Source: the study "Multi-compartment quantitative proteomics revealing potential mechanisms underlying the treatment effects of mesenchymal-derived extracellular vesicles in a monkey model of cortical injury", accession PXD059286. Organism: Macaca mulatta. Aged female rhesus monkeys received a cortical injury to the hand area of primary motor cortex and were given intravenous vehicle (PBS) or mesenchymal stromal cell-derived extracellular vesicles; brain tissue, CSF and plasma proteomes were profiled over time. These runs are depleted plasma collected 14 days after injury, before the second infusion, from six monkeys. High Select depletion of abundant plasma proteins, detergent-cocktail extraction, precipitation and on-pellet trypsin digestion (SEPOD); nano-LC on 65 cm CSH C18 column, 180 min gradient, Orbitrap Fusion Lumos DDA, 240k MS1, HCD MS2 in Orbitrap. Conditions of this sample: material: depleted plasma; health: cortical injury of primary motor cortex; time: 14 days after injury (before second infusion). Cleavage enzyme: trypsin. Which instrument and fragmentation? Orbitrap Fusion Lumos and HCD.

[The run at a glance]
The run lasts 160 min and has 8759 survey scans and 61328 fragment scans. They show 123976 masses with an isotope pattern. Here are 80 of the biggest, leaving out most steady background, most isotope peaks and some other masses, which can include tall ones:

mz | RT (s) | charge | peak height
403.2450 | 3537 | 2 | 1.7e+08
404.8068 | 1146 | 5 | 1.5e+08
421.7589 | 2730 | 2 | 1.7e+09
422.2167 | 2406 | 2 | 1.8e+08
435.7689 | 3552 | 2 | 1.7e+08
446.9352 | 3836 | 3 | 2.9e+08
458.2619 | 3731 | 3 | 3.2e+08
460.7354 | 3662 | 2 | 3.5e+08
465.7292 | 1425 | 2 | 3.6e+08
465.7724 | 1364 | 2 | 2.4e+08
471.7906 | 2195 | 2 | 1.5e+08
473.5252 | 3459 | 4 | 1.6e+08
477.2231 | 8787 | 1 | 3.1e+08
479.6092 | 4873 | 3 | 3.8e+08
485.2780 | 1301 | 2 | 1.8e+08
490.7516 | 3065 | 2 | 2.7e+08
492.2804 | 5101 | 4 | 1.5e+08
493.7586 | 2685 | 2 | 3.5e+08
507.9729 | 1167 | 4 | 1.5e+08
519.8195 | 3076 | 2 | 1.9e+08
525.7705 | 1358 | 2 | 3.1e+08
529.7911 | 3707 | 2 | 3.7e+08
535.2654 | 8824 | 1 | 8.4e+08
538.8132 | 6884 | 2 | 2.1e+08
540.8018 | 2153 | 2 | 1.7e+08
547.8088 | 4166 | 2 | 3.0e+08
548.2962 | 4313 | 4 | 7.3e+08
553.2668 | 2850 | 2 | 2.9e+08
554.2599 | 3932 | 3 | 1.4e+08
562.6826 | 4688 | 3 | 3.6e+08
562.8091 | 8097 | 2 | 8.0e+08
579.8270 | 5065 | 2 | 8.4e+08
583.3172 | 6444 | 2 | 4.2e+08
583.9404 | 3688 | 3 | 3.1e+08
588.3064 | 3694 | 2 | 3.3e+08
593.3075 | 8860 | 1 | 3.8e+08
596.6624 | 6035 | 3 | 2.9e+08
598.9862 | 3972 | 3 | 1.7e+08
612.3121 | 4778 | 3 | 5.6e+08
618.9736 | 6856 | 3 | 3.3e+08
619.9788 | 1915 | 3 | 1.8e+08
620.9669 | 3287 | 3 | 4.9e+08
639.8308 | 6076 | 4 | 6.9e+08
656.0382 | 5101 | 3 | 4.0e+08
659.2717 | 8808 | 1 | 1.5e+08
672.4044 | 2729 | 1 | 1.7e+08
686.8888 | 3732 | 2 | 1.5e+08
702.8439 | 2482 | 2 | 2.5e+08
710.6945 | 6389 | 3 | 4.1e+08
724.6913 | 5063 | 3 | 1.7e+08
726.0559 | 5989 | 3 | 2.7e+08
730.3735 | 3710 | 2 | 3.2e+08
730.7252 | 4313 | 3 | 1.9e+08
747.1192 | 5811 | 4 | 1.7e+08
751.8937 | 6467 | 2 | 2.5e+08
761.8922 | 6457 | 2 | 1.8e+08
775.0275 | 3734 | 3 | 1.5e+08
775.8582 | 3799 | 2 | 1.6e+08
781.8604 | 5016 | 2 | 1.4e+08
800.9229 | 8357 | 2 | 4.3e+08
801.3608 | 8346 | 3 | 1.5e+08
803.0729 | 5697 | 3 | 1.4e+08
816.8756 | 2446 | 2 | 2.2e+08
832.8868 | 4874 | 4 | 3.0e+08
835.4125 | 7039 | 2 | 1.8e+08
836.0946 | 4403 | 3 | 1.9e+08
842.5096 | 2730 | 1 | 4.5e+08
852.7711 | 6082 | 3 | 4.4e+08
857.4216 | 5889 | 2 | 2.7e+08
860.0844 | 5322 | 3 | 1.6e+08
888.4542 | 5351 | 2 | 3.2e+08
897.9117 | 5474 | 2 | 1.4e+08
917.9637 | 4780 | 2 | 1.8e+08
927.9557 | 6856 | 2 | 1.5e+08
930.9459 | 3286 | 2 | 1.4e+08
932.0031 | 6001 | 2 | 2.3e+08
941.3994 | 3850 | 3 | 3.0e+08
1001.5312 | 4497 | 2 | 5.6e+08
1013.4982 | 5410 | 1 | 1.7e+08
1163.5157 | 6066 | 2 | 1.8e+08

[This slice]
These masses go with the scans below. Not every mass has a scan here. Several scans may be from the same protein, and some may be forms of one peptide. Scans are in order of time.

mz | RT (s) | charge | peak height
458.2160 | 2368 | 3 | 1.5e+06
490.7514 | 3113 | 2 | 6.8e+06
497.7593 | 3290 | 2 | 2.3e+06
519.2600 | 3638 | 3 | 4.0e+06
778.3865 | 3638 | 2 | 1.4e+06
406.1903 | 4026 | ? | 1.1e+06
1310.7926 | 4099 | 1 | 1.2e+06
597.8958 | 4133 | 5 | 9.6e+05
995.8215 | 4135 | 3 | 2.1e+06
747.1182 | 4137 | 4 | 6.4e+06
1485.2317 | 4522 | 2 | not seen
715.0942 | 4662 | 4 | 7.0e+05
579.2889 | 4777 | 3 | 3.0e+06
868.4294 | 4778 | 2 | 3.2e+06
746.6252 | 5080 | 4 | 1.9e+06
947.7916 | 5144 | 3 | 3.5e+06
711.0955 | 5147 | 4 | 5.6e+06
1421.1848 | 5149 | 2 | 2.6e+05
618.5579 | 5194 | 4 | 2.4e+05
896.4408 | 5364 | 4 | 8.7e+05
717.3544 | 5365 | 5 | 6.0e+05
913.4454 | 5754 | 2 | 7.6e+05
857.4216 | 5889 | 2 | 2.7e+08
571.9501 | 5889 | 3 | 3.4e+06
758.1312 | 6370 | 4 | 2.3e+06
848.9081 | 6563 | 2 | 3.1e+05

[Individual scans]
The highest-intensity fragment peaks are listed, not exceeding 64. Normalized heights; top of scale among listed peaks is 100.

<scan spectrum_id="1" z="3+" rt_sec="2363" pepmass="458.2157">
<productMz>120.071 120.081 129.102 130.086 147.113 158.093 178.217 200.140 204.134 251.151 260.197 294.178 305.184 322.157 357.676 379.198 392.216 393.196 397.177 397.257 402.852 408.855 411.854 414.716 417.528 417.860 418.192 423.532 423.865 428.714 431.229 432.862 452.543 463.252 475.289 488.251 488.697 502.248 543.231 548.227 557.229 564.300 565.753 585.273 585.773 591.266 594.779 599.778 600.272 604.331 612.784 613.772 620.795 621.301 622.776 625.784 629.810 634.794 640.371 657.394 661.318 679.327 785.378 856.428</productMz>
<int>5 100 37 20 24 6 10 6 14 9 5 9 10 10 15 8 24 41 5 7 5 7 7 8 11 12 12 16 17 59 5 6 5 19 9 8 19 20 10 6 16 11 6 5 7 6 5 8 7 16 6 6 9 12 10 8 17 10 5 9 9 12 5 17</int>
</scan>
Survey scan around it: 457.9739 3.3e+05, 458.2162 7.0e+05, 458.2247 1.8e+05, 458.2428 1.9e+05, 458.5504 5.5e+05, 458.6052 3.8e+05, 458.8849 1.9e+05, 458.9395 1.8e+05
Putative peptide: no reliable match

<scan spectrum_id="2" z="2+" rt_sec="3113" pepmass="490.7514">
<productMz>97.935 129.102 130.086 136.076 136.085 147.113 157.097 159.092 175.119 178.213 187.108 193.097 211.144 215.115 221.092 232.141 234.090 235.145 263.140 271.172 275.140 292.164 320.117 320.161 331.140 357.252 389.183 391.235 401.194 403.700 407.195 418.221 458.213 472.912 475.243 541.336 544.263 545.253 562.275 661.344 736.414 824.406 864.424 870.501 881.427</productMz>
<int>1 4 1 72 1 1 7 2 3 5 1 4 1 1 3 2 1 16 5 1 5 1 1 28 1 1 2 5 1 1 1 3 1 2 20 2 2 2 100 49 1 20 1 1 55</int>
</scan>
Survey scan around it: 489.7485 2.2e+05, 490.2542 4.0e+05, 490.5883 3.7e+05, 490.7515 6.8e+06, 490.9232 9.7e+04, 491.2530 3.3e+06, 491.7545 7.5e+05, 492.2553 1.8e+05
Putative peptide: VGYVSGWGR (0.99)
Protein: Haptoglobin (DHODH, F6Z0R5)
Interpreted peaks: y5 = 562.275, Y immonium = 136.076, y8 = 881.427, y6 = 661.344, b3 = 320.161, y7 = 824.406, y4 = 475.243, internal YV-CO = 235.145, b2 = 157.097, internal YV = 263.140, a2 = 129.102, internal GY-CO = 193.097, y1 = 175.119, y3 = 418.221, internal GY = 221.092, y2 = 232.141, y5-NH3 = 545.253, y5-H2O = 544.263, W immonium = 159.092, internal VS = 187.108, y7-H2O++ = 403.700, y3-NH3 = 401.194, y4-NH3 = 458.213, a3 = 292.164, internal GYVS = 407.195, y2-NH3 = 215.115, internal SGW = 331.140

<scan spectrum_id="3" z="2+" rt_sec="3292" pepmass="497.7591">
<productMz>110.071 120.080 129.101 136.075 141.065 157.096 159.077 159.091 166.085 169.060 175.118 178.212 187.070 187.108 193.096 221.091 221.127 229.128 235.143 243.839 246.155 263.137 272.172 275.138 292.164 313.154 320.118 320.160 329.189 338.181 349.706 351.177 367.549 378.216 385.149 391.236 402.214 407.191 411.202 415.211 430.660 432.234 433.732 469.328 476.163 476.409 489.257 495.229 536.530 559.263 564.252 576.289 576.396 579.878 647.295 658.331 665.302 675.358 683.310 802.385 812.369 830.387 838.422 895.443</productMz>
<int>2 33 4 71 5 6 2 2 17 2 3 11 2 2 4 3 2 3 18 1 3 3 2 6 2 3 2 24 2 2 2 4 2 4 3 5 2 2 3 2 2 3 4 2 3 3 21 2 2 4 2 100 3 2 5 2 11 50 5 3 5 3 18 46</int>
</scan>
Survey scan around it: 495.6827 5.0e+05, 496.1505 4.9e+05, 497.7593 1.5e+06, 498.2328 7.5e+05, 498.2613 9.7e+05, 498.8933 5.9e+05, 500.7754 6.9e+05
Compared with scan 2, this peptide measures about 14.02 Da heavier. Shared peaks include that scan's b2 and b3. Moved by the same mass: scan 2's y2 to 246.155, y3 to 432.234, y4 to 489.257, y5 to 576.289, y6 to 675.358.
Putative peptide: VGYVSGWGR(+14.02) (0.65)
Protein: Haptoglobin (DHODH, F6Z0R5), if the peptide is right
Interpreted peaks: y5 = 576.289, Y immonium = 136.075, y6 = 675.358, y8 = 895.443, b3 = 320.160, y4 = 489.257, y7 = 838.422, internal YV-CO = 235.143, b2 = 157.096, y5-NH3 = 559.263, a2 = 129.101, internal GY-CO = 193.096, internal GY = 221.091, y3 = 432.234, y2-NH3 = 229.128, y7-NH3++ = 411.202, y2 = 246.155, internal YV = 263.137, a3 = 292.164, y6-NH3 = 658.331, internal GYVS = 407.191, y3-NH3 = 415.211, y6++ = 338.181, W immonium = 159.091, internal VS = 187.108

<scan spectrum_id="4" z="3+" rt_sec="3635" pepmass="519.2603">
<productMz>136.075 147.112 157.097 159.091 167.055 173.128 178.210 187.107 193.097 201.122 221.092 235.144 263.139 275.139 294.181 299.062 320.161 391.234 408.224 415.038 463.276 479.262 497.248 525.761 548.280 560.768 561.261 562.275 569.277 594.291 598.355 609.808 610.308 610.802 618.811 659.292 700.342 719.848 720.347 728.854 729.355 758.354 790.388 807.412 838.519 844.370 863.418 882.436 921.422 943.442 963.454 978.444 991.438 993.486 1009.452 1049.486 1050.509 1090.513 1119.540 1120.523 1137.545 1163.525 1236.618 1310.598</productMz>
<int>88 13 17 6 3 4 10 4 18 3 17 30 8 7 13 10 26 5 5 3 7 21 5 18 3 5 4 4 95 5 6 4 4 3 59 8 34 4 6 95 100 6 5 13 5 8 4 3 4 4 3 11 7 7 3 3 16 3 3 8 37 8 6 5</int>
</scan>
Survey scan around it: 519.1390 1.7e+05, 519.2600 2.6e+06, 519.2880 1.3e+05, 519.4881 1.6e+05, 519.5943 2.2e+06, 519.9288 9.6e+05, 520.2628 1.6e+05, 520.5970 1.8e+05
Relative to scan 2, this peptide measures about 575.27 Da heavier. The peaks in common include that scan's b2 and b3. Shifted by that mass: that scan's y2 to 807.412 (y7 here), y3 to 993.486 (y8 here), y4 to 1050.509 (y9 here), y5 to 1137.545 (y10 here), y6 to 1236.618 (y11 here).
Putative peptide: VGYVSGWGRN(+0.98)ANFK (0.98)
Protein: Haptoglobin (DHODH, F6Z0R5)
Interpreted peaks: y13++ isotope = 729.355, y13++ = 728.854, y10++ = 569.277, Y immonium = 136.075, y11++ = 618.811, y10 = 1137.545, y12++ = 700.342, internal YV-CO = 235.144, b3 = 320.161, y4 = 479.262, internal GY-CO = 193.097, y9++ = 525.761, b2 = 157.097, internal GY = 221.092, y9 = 1050.509, y2 = 294.181, y1 = 147.112, y7 = 807.412, internal YV = 263.139, y10-NH3 = 1120.523, y8 = 993.486, y13-H2O++ isotope = 720.347, y11 = 1236.618, W immonium = 159.091, y5 = 594.291, y10-NH3++ = 560.768, y7-NH3 = 790.388, y8++ = 497.248, y3 = 408.224, y13-H2O++ = 719.848, y11-H2O++ isotope = 610.308, internal VS = 187.107, y11-H2O++ = 609.808, y10-H2O = 1119.540

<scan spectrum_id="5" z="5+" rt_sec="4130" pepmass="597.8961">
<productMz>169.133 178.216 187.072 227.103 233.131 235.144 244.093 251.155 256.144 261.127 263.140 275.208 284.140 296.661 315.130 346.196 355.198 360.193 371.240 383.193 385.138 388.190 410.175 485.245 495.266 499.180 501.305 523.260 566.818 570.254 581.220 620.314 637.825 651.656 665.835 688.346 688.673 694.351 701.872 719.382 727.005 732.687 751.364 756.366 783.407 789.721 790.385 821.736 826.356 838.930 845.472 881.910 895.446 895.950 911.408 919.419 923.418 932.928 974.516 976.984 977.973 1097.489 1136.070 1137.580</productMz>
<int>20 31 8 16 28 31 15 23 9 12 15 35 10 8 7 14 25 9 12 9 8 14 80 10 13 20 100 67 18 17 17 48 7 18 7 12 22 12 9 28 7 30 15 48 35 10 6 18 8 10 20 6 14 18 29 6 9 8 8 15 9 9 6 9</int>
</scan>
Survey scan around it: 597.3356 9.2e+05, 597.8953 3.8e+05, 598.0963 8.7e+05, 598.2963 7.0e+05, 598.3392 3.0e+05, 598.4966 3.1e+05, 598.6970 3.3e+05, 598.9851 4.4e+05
Putative peptide: YVM(+15.99)LPVADQYNC(+57.02)IKHYEGSTVPEKK (0.99)
Protein: Haptoglobin (DHODH, F6Z0R5)
Interpreted peaks: y4 = 501.305, b3 = 410.175, b4 = 523.260, y19+++ = 756.366, b5 = 620.314, y2 = 275.208, a2 = 235.144, y18+++ = 732.687, b6 = 719.382, internal M(+15.99)L-CO = 233.131, internal PEK = 355.198, y4++ = 251.155, y8 = 845.472, y15++ isotope = 895.950, y21+++ = 821.736, y16+++ = 651.656, internal PE = 227.103, internal DQ = 244.093, y16++ = 976.984, b2 = 263.140, y15++ = 895.446, a4 = 495.266, internal M(+15.99)L = 261.127, y17+++ = 694.351, internal PVAD = 383.193, internal VM(+15.99)L = 360.193, y10 = 1137.580, y12++ = 701.872, y9 = 974.516, internal AD = 187.072, y11++ = 637.825, internal ADQ = 315.130

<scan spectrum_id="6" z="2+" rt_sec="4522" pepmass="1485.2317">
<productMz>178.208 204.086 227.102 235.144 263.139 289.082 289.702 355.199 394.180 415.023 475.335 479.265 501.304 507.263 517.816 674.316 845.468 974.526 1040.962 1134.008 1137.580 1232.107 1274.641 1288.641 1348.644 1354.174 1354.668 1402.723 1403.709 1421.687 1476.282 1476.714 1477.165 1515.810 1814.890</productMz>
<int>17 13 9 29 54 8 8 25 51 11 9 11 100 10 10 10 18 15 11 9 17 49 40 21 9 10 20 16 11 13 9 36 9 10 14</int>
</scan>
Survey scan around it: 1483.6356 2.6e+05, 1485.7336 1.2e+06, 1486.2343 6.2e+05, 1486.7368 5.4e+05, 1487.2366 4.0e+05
Against scan 5, this peptide measures about 16.00 Da lighter. Shared peaks include scan 5's b2, y4, y8, y9 and y10. Shifted by that mass: that scan's b3 to 394.180, b4 to 507.263.
Putative peptide: YVMLPVADQYNC(+57.02)IKHYEGSTVPEKK (0.90)
Protein: Haptoglobin (DHODH, F6Z0R5)
Interpreted peaks: y4 = 501.304, b2 = 263.139, b3 = 394.180, y21++ = 1232.107, y11 = 1274.641, precursor-NH3++ = 1476.714, a2 = 235.144, internal PEK = 355.199, y22++ = 1288.641, y23++ isotope = 1354.668, y8 = 845.468, y10 = 1137.580, y12 = 1402.723, y9 = 974.526, b15-H2O = 1814.890, y24++ = 1403.709, a4 = 479.265, y23++ = 1354.174, y13 = 1515.810, internal PVADQY = 674.316, b4 = 507.263, internal PE = 227.102

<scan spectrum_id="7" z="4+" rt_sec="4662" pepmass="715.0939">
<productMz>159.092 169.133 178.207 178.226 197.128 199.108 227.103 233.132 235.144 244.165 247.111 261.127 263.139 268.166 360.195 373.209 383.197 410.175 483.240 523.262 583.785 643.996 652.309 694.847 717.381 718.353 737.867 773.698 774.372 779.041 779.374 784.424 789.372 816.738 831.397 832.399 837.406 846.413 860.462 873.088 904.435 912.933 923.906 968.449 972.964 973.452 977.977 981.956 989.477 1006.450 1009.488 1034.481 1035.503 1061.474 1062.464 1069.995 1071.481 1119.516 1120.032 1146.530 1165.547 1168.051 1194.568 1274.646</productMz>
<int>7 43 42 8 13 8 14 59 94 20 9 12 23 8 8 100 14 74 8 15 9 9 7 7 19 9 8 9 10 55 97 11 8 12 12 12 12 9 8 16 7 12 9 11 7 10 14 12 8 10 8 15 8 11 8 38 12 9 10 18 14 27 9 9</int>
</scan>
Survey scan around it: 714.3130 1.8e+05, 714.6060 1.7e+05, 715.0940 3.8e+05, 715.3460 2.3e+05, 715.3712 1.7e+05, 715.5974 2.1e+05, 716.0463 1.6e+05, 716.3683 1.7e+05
Relative to scan 5, this peptide measures about 128.10 Da lighter. Shared peaks include that scan's b2, b3 and b4. Shifted by that mass, divided by the ion's charge: scan 5's y4 to 373.209 (y3 here), y8 to 717.381 (y7 here), y9 to 846.413 (y8 here), y10 to 1009.488 (y9 here), y15++ to 831.397 (y14++ here).
Putative peptide: YVM(+15.99)LPVADQYNC(+57.02)IKHYEGSTVPEK (0.99)
Protein: Haptoglobin (DHODH, F6Z0R5)
Interpreted peaks: y3 = 373.209, y20+++ isotope = 779.374, a2 = 235.144, b3 = 410.175, internal M(+15.99)L-CO = 233.132, y20+++ = 779.041, internal PV-CO = 169.133, y18++ = 1069.995, y20++ = 1168.051, b2 = 263.139, y7 = 717.381, y10 = 1146.530, y17++ = 1034.481, b4 = 523.262, internal PE = 227.103, internal PV = 197.128, internal M(+15.99)L = 261.127, y14++ = 831.397, y15++ = 912.933, y21+++ = 816.738, y16-NH3++ = 968.449, y18-NH3++ = 1061.474, y13++ = 774.372, y19++ = 1119.516, y8 = 846.413, internal VM(+15.99) = 247.111, y11 = 1274.646, internal PVA = 268.166, internal PE-CO = 199.108, y9 = 1009.488, b17-NH3++ = 1062.464, internal VM(+15.99)L = 360.195, b23+++ = 904.435

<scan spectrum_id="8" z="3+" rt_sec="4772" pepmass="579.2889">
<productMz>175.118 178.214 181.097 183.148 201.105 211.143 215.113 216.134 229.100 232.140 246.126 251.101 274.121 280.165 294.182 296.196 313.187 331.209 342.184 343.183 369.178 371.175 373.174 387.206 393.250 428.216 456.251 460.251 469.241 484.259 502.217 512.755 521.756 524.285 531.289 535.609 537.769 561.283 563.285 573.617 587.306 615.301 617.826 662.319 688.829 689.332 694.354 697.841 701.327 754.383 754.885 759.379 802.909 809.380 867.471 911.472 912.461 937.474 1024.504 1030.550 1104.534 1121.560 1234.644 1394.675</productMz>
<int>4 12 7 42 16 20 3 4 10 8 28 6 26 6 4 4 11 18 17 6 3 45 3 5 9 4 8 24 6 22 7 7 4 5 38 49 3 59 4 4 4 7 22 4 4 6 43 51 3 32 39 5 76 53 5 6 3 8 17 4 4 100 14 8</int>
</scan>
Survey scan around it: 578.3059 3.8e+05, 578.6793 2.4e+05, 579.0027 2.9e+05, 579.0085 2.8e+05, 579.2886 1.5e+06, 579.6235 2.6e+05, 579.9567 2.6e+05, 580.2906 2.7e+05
Putative peptide: MPIC(+57.02)LPSKDYAEVGR (0.99)
Protein: Haptoglobin (DHODH, F6Z0R5)
Interpreted peaks: y10 = 1121.560, y14++ = 802.909, y10++ = 561.283, y7 = 809.380, y12++ = 697.841, y14+++ = 535.609, internal PIC(+57.02) = 371.175, y6 = 694.354, internal PI-CO = 183.148, y13++ isotope = 754.885, y5 = 531.289, y13++ = 754.383, internal IC(+57.02)-CO = 246.126, internal IC(+57.02) = 274.121, y4 = 460.251, y11++ = 617.826, internal PIC(+57.02)L = 484.259, internal PI = 211.143, y3 = 331.209, b3 = 342.184, y9 = 1024.504, a2 = 201.105, y11 = 1234.644, internal PSK = 313.187, b2 = 229.100, y8 = 937.474, y12 = 1394.675, y2 = 232.140, b5 = 615.301, b4 = 502.217, y9++ = 512.755, y12-NH3++ = 689.332, y8++ = 469.241, internal IC(+57.02)L = 387.206, internal PSKD = 428.216, precursor-NH3+++ = 573.617, y1 = 175.118, y10-NH3 = 1104.534, y12-H2O++ = 688.829, a5 = 587.306, b9++ = 521.756, internal PSKDYA = 662.319, internal SK = 216.134, y2-NH3 = 215.113

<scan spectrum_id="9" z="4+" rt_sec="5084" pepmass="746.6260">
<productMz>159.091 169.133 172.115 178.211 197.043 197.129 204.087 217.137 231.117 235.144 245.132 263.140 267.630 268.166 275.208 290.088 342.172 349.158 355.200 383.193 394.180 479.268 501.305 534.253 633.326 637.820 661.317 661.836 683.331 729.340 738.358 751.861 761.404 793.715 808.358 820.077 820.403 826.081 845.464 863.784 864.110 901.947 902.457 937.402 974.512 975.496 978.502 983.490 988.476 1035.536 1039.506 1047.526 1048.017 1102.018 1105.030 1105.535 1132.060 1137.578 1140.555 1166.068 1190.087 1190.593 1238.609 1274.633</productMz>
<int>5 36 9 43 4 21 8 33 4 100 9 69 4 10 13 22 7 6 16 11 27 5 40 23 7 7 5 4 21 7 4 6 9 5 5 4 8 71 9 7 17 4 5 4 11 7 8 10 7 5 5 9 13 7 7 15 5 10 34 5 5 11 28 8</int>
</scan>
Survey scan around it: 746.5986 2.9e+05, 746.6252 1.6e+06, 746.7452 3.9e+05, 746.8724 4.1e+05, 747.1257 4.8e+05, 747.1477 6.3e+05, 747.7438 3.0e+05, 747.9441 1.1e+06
Against scan 6, this peptide measures about 14.03 Da heavier. Shared peaks include that scan's b2, b3, y4, y8, y9, y10 and y11.
Putative peptide: YVMLPVADQYNC(+57.02)IK(+14.02)HYEGSTVPEKK (0.85)
Protein: Haptoglobin (DHODH, F6Z0R5)
Interpreted peaks: a2 = 235.144, b2 = 263.140, y4 = 501.305, b3 = 394.180, y22+++ = 864.110, internal PEK = 355.200, y18++ = 1105.535, y2 = 275.208, y17++ = 1048.017, y20++ = 1190.593, y9 = 974.512, internal PVAD = 383.193, y10 = 1137.578, internal PVA = 268.166, y8 = 845.464, b2-H2O = 245.132, y11 = 1274.633, y11++ = 637.820, y15++ = 902.457, y19-H2O++ = 1132.060, y17-NH3++ = 1039.506

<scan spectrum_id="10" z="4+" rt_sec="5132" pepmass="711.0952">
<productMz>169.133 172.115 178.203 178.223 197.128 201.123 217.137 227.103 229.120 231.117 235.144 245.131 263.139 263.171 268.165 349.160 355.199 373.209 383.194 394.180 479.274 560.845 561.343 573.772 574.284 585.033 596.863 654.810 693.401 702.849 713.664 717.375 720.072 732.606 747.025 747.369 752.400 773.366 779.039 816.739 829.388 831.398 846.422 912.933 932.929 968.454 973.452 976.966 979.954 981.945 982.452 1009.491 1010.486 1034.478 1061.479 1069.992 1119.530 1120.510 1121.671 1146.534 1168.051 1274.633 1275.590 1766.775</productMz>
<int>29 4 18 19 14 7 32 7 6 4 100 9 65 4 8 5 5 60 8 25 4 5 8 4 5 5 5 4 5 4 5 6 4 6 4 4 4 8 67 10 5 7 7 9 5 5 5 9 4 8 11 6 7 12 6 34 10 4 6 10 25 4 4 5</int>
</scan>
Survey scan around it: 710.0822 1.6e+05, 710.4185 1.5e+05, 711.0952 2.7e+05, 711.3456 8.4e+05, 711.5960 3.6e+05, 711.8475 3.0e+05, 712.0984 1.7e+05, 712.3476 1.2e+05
Relative to scan 7, this peptide measures about 15.99 Da lighter. Shared peaks include scan 7's y14++, y15++, y17++, y18++, y19++, y20++, y20+++ and y21+++. Moved by the same mass: that scan's b3 to 394.180.
Putative peptide: YVMLPVADQYNC(+57.02)IKHYEGSTVPEK (0.99)
Protein: Haptoglobin (DHODH, F6Z0R5)
Interpreted peaks: a2 = 235.144, y20+++ = 779.039, b2 = 263.139, y3 = 373.209, y18++ = 1069.992, internal PV-CO = 169.133, b3 = 394.180, y20++ = 1168.051, internal PV = 197.128, y17++ = 1034.478, y10 = 1146.534, y21+++ = 816.739, y19++ = 1119.530, b2-H2O = 245.131, y15++ = 912.933, y16++ = 976.966, internal PVA = 268.165, internal PVAD = 383.194, y8 = 846.422, internal TV = 201.123, internal PE = 227.103, y14++ = 831.398, y9 isotope = 1010.486, y7 = 717.375, y18-NH3++ = 1061.479, y9 = 1009.491, y18+++ = 713.664, y8-NH3 = 829.388, y3-H2O = 355.199, y16-NH3++ = 968.454, y10++ = 573.772, y11 = 1274.633, internal VM = 231.117

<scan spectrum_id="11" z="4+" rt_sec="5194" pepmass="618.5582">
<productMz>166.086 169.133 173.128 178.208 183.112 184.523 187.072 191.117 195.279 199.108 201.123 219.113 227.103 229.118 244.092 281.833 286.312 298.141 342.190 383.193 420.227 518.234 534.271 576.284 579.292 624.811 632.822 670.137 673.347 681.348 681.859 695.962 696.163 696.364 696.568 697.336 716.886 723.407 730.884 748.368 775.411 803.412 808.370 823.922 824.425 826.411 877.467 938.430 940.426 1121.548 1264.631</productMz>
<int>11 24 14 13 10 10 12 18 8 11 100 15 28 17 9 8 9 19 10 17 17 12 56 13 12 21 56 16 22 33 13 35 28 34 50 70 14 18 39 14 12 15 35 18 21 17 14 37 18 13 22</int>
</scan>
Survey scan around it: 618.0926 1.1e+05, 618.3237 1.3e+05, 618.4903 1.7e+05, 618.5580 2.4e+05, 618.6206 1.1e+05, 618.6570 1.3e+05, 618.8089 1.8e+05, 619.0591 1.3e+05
Putative peptide: FTDHLKYVM(+15.99)LPVADQYNC(+57.02)IK (0.90)
Protein: Haptoglobin (DHODH, F6Z0R5)
Interpreted peaks: y5 = 697.336, y4 = 534.271, b10++ = 632.822, b12++ = 730.884, y6-NH3 = 808.370, b11++ = 681.348, b10 = 1264.631, b14++ isotope = 824.425, y7 = 940.426, b14++ = 823.922, y3 = 420.227, internal PVAD = 383.193, b9++ = 576.284

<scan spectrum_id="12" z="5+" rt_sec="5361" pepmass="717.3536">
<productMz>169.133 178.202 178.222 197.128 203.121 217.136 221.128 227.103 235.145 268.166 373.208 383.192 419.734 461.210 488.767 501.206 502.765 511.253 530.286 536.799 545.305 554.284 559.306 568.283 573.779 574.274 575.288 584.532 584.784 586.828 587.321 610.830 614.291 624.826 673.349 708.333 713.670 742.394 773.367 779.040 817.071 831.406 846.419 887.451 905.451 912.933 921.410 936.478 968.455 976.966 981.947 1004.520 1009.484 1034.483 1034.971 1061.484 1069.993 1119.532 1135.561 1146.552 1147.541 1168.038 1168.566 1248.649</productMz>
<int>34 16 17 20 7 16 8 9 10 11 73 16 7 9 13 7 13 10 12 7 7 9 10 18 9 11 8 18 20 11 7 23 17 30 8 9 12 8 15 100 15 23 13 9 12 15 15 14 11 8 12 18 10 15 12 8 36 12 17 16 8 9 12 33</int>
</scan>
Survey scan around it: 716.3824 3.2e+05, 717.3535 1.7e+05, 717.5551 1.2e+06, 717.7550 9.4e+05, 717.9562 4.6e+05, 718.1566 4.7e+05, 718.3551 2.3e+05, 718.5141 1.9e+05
Relative to scan 10, this peptide measures about 741.38 Da heavier. Shared peaks include scan 10's y15++, y16++, y17++, y18++, y18+++, y19++, y20++ and y20+++. Moved by the same mass: that scan's b2 to 1004.520 (b8 here), b3 to 1135.561 (b9 here).
Putative peptide: FTDHLKYVMLPVADQYNC(+57.02)IKHYEGSTVPEK (0.99)
Protein: Haptoglobin (DHODH, F6Z0R5)
Interpreted peaks: y20+++ = 779.040, y3 = 373.208, y18++ = 1069.993, internal PV-CO = 169.133, b10 = 1248.649, b10++ = 624.826, y14++ = 831.406, internal PV = 197.128, b9++ = 568.283, b8 = 1004.520, b9 = 1135.561, b5 = 614.291, y10 = 1146.552, internal PVAD = 383.192, y15++ = 912.933, y17++ = 1034.483, b8++ = 502.765, y8 = 846.419, b7 = 905.451, y18+++ = 713.670, y19++ = 1119.532, y16-NH3++ = 968.455, internal PVA = 268.166, internal PVADQ = 511.253, y9 = 1009.484, internal PE = 227.103, y20++ = 1168.038, b7-H2O = 887.451, y10++ = 573.779, a2 = 221.128, b6 = 742.394, b11++ = 673.349, y18-NH3++ = 1061.484, y16++ = 976.966, b4 = 501.206

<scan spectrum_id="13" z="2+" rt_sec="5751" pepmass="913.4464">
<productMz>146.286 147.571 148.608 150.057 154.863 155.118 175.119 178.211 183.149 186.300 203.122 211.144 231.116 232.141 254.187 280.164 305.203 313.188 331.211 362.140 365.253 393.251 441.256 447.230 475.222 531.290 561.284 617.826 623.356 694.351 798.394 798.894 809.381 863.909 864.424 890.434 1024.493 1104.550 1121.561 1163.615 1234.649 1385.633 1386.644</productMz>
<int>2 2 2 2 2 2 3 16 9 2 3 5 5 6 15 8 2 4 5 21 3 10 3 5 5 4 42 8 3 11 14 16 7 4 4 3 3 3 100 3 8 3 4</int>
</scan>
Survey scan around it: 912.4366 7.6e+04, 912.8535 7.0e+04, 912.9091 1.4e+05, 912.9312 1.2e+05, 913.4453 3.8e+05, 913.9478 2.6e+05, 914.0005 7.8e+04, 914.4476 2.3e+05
Against scan 8, the neutral mass is about 90.03 Da heavier. The peaks in common include that scan's y5, y6, y7, y9, y10, y10++, y11 and y11++.
Putative peptide: VMPIC(+47.98)LPSKDYAEVGR (0.90)
Protein: Haptoglobin (DHODH, F6Z0R5)
Interpreted peaks: y10 = 1121.561, y10++ = 561.284, internal PIC(+47.98) = 362.140, y14++ isotope = 798.894, y14++ = 798.394, y6 = 694.351, internal PI-CO = 183.149, y11 = 1234.649, y11++ = 617.826, y7 = 809.381, y2 = 232.141, y3 = 331.211, internal PIC(+47.98)L = 475.222, b2 = 231.116, internal PI = 211.144, y5 = 531.290, y12 isotope = 1386.644, y15++ = 863.909, internal PSK = 313.188, y9 = 1024.493, y10-NH3 = 1104.550, y12 = 1385.633, y1 = 175.119, a2 = 203.122, b4 = 441.256

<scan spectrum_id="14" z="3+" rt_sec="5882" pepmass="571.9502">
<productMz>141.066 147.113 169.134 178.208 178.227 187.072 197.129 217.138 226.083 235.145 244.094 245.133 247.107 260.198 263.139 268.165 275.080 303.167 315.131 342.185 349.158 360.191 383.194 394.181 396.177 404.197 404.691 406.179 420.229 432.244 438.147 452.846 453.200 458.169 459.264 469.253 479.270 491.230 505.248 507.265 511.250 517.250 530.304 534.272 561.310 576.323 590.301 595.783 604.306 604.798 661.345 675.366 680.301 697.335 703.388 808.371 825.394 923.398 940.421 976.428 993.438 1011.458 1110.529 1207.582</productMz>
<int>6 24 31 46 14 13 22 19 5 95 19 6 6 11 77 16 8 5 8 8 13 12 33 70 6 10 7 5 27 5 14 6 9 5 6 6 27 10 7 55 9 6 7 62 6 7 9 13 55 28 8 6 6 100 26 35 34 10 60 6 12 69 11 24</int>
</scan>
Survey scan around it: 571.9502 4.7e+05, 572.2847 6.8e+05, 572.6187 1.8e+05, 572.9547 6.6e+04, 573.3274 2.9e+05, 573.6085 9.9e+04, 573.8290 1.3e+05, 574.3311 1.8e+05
Against scan 10, the neutral mass is about 1127.52 Da lighter. The peaks in common include scan 10's b2 and b3. Moved by the same mass: scan 10's y11 to 147.113 (y1 here).
Putative peptide: YVMLPVADQYNC(+57.02)IK (0.99)
Protein: Haptoglobin (DHODH, F6Z0R5)
Interpreted peaks: y5 = 697.335, a2 = 235.145, b2 = 263.139, b3 = 394.181, y8 = 1011.458, y4 = 534.272, y7 = 940.421, b4 = 507.265, y6-NH3 = 808.371, y6 = 825.394, internal PVAD = 383.194, internal PV-CO = 169.134, y3 = 420.229, a4 = 479.270, b6 = 703.388, y10 = 1207.582, y1 = 147.113, internal PV = 197.129, internal ML-CO = 217.138, internal DQ = 244.094, internal PVA = 268.165, internal YNC(+57.02) = 438.147, internal AD = 187.072, y10-NH3++ = 595.783, y9 = 1110.529, y2 = 260.198, y7-NH3 = 923.398, internal PVADQ = 511.250, internal ADQ = 315.131, internal MLP = 342.185, internal NC(+57.02) = 275.080, y6-NH3++ = 404.691, y4-NH3 = 517.250, internal ML = 245.133

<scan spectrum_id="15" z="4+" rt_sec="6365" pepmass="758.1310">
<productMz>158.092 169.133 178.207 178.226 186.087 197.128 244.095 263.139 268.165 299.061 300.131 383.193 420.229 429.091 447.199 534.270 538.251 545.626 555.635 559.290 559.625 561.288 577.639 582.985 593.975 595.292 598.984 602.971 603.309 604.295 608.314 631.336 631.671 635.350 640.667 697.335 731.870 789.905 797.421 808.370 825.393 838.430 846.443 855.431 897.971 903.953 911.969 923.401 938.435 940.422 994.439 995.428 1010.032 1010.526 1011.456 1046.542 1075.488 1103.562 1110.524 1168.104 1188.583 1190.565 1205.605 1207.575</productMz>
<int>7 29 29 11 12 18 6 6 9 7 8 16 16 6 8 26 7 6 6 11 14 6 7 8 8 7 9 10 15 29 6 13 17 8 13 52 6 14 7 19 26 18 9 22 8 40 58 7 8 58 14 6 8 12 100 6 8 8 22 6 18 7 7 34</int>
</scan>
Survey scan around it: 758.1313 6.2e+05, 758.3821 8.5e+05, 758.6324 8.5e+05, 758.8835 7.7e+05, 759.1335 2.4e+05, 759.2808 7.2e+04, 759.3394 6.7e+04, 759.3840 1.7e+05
Relative to scan 14, the neutral mass is about 1315.67 Da heavier. Recurring here: scan 14's y3, y4, y5, y6, y7, y8, y9 and y10.
Putative peptide: NANFKFTDHLKYVMLPVADQYNC(+57.02)IK (0.99)
Protein: Haptoglobin (DHODH, F6Z0R5)
Interpreted peaks: y8 = 1011.456, y7 = 940.422, b15++ = 911.969, y5 = 697.335, y10 = 1207.575, internal PV-CO = 169.133, y10++ = 604.295, y4 = 534.270, y6 = 825.393, b14++ = 855.431, y9 = 1110.524, y6-NH3 = 808.370, internal PV = 197.128, b10 = 1188.583, internal PVAD = 383.193, y3 = 420.229, b13++ = 789.905, y8-NH3 = 994.439, b16+++ = 640.667, b2 = 186.087, b17++ isotope = 1010.526, internal PVA = 268.165, b4 = 447.199, b17++ = 1010.032, b9 = 1075.488, b8 = 938.435, b3 = 300.131, y10-H2O++ = 595.292, y7-NH3 = 923.401, y10-NH3 = 1190.565, b9++ = 538.251, a2 = 158.092, y17++ = 1046.542, internal YV = 263.139, internal DQ = 244.095, b15+++ = 608.314

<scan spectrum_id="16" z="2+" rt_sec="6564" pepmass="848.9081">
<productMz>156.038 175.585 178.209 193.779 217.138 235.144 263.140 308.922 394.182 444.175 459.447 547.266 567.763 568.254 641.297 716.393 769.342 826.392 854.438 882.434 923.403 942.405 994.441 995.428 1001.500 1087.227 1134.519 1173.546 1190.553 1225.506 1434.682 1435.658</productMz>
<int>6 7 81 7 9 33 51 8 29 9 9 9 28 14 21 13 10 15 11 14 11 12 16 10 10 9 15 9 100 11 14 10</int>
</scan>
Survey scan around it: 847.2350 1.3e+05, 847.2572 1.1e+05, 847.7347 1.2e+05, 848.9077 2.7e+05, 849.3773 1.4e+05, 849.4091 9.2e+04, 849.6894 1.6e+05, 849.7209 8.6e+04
Putative peptide: YVMLPVADQYN(-17.03)C(+57.02)IK (0.20); or YVMLPVADQ(-17.03)YNC(+57.02)IK (0.15)
Localization is not certain.
Protein: Haptoglobin (DHODH, F6Z0R5), if the peptide is right
Interpreted peaks for the first candidate: y10 = 1190.553, b2 = 263.140, a2 = 235.144, b3 = 394.182, y8 = 994.441, y12 = 1434.682, y7 = 923.403, y10-NH3 = 1173.546, y9++ = 547.266

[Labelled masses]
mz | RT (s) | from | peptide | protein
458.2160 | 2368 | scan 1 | not assigned | -
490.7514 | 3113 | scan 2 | VGYVSGWGR | DHODH
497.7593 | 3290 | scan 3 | VGYVSGWGR(+14.02) (uncertain) | DHODH, if the peptide is right
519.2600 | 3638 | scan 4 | VGYVSGWGRN(+0.98)ANFK | DHODH
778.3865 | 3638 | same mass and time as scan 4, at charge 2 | VGYVSGWGRN(+0.98)ANFK | DHODH
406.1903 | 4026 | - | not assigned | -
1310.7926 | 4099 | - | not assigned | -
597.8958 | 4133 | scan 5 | YVM(+15.99)LPVADQYNC(+57.02)IKHYEGSTVPEKK | DHODH
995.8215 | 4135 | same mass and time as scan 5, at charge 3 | YVM(+15.99)LPVADQYNC(+57.02)IKHYEGSTVPEKK | DHODH
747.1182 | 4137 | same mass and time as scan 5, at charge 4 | YVM(+15.99)LPVADQYNC(+57.02)IKHYEGSTVPEKK | DHODH
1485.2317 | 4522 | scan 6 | YVMLPVADQYNC(+57.02)IKHYEGSTVPEKK | DHODH
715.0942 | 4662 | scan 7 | YVM(+15.99)LPVADQYNC(+57.02)IKHYEGSTVPEK | DHODH
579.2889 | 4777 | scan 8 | MPIC(+57.02)LPSKDYAEVGR | DHODH
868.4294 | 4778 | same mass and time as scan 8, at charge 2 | MPIC(+57.02)LPSKDYAEVGR | DHODH
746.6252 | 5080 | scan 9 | YVMLPVADQYNC(+57.02)IK(+14.02)HYEGSTVPEKK | DHODH
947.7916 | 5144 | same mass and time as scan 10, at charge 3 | YVMLPVADQYNC(+57.02)IKHYEGSTVPEK | DHODH
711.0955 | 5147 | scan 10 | YVMLPVADQYNC(+57.02)IKHYEGSTVPEK | DHODH
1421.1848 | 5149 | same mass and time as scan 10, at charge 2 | YVMLPVADQYNC(+57.02)IKHYEGSTVPEK | DHODH
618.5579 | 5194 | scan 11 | FTDHLKYVM(+15.99)LPVADQYNC(+57.02)IK | DHODH
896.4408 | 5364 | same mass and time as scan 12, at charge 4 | FTDHLKYVMLPVADQYNC(+57.02)IKHYEGSTVPEK | DHODH
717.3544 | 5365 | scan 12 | FTDHLKYVMLPVADQYNC(+57.02)IKHYEGSTVPEK | DHODH
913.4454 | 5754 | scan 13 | VMPIC(+47.98)LPSKDYAEVGR | DHODH
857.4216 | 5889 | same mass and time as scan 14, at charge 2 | YVMLPVADQYNC(+57.02)IK | DHODH
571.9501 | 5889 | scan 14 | YVMLPVADQYNC(+57.02)IK | DHODH
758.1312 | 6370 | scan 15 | NANFKFTDHLKYVMLPVADQYNC(+57.02)IK | DHODH
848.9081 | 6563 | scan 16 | YVMLPVADQYN(-17.03)C(+57.02)IK (only a guess) | DHODH, if the peptide is right

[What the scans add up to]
- Scans 2, 4, 5, 6, 7, 8, 9, 10, 11, 12, 13, 14 and 15: 10 peptides of Haptoglobin (DHODH, F6Z0R5). These scans cover residues 204-264 of its 348 residues. Scans 3 and 16 may belong here too.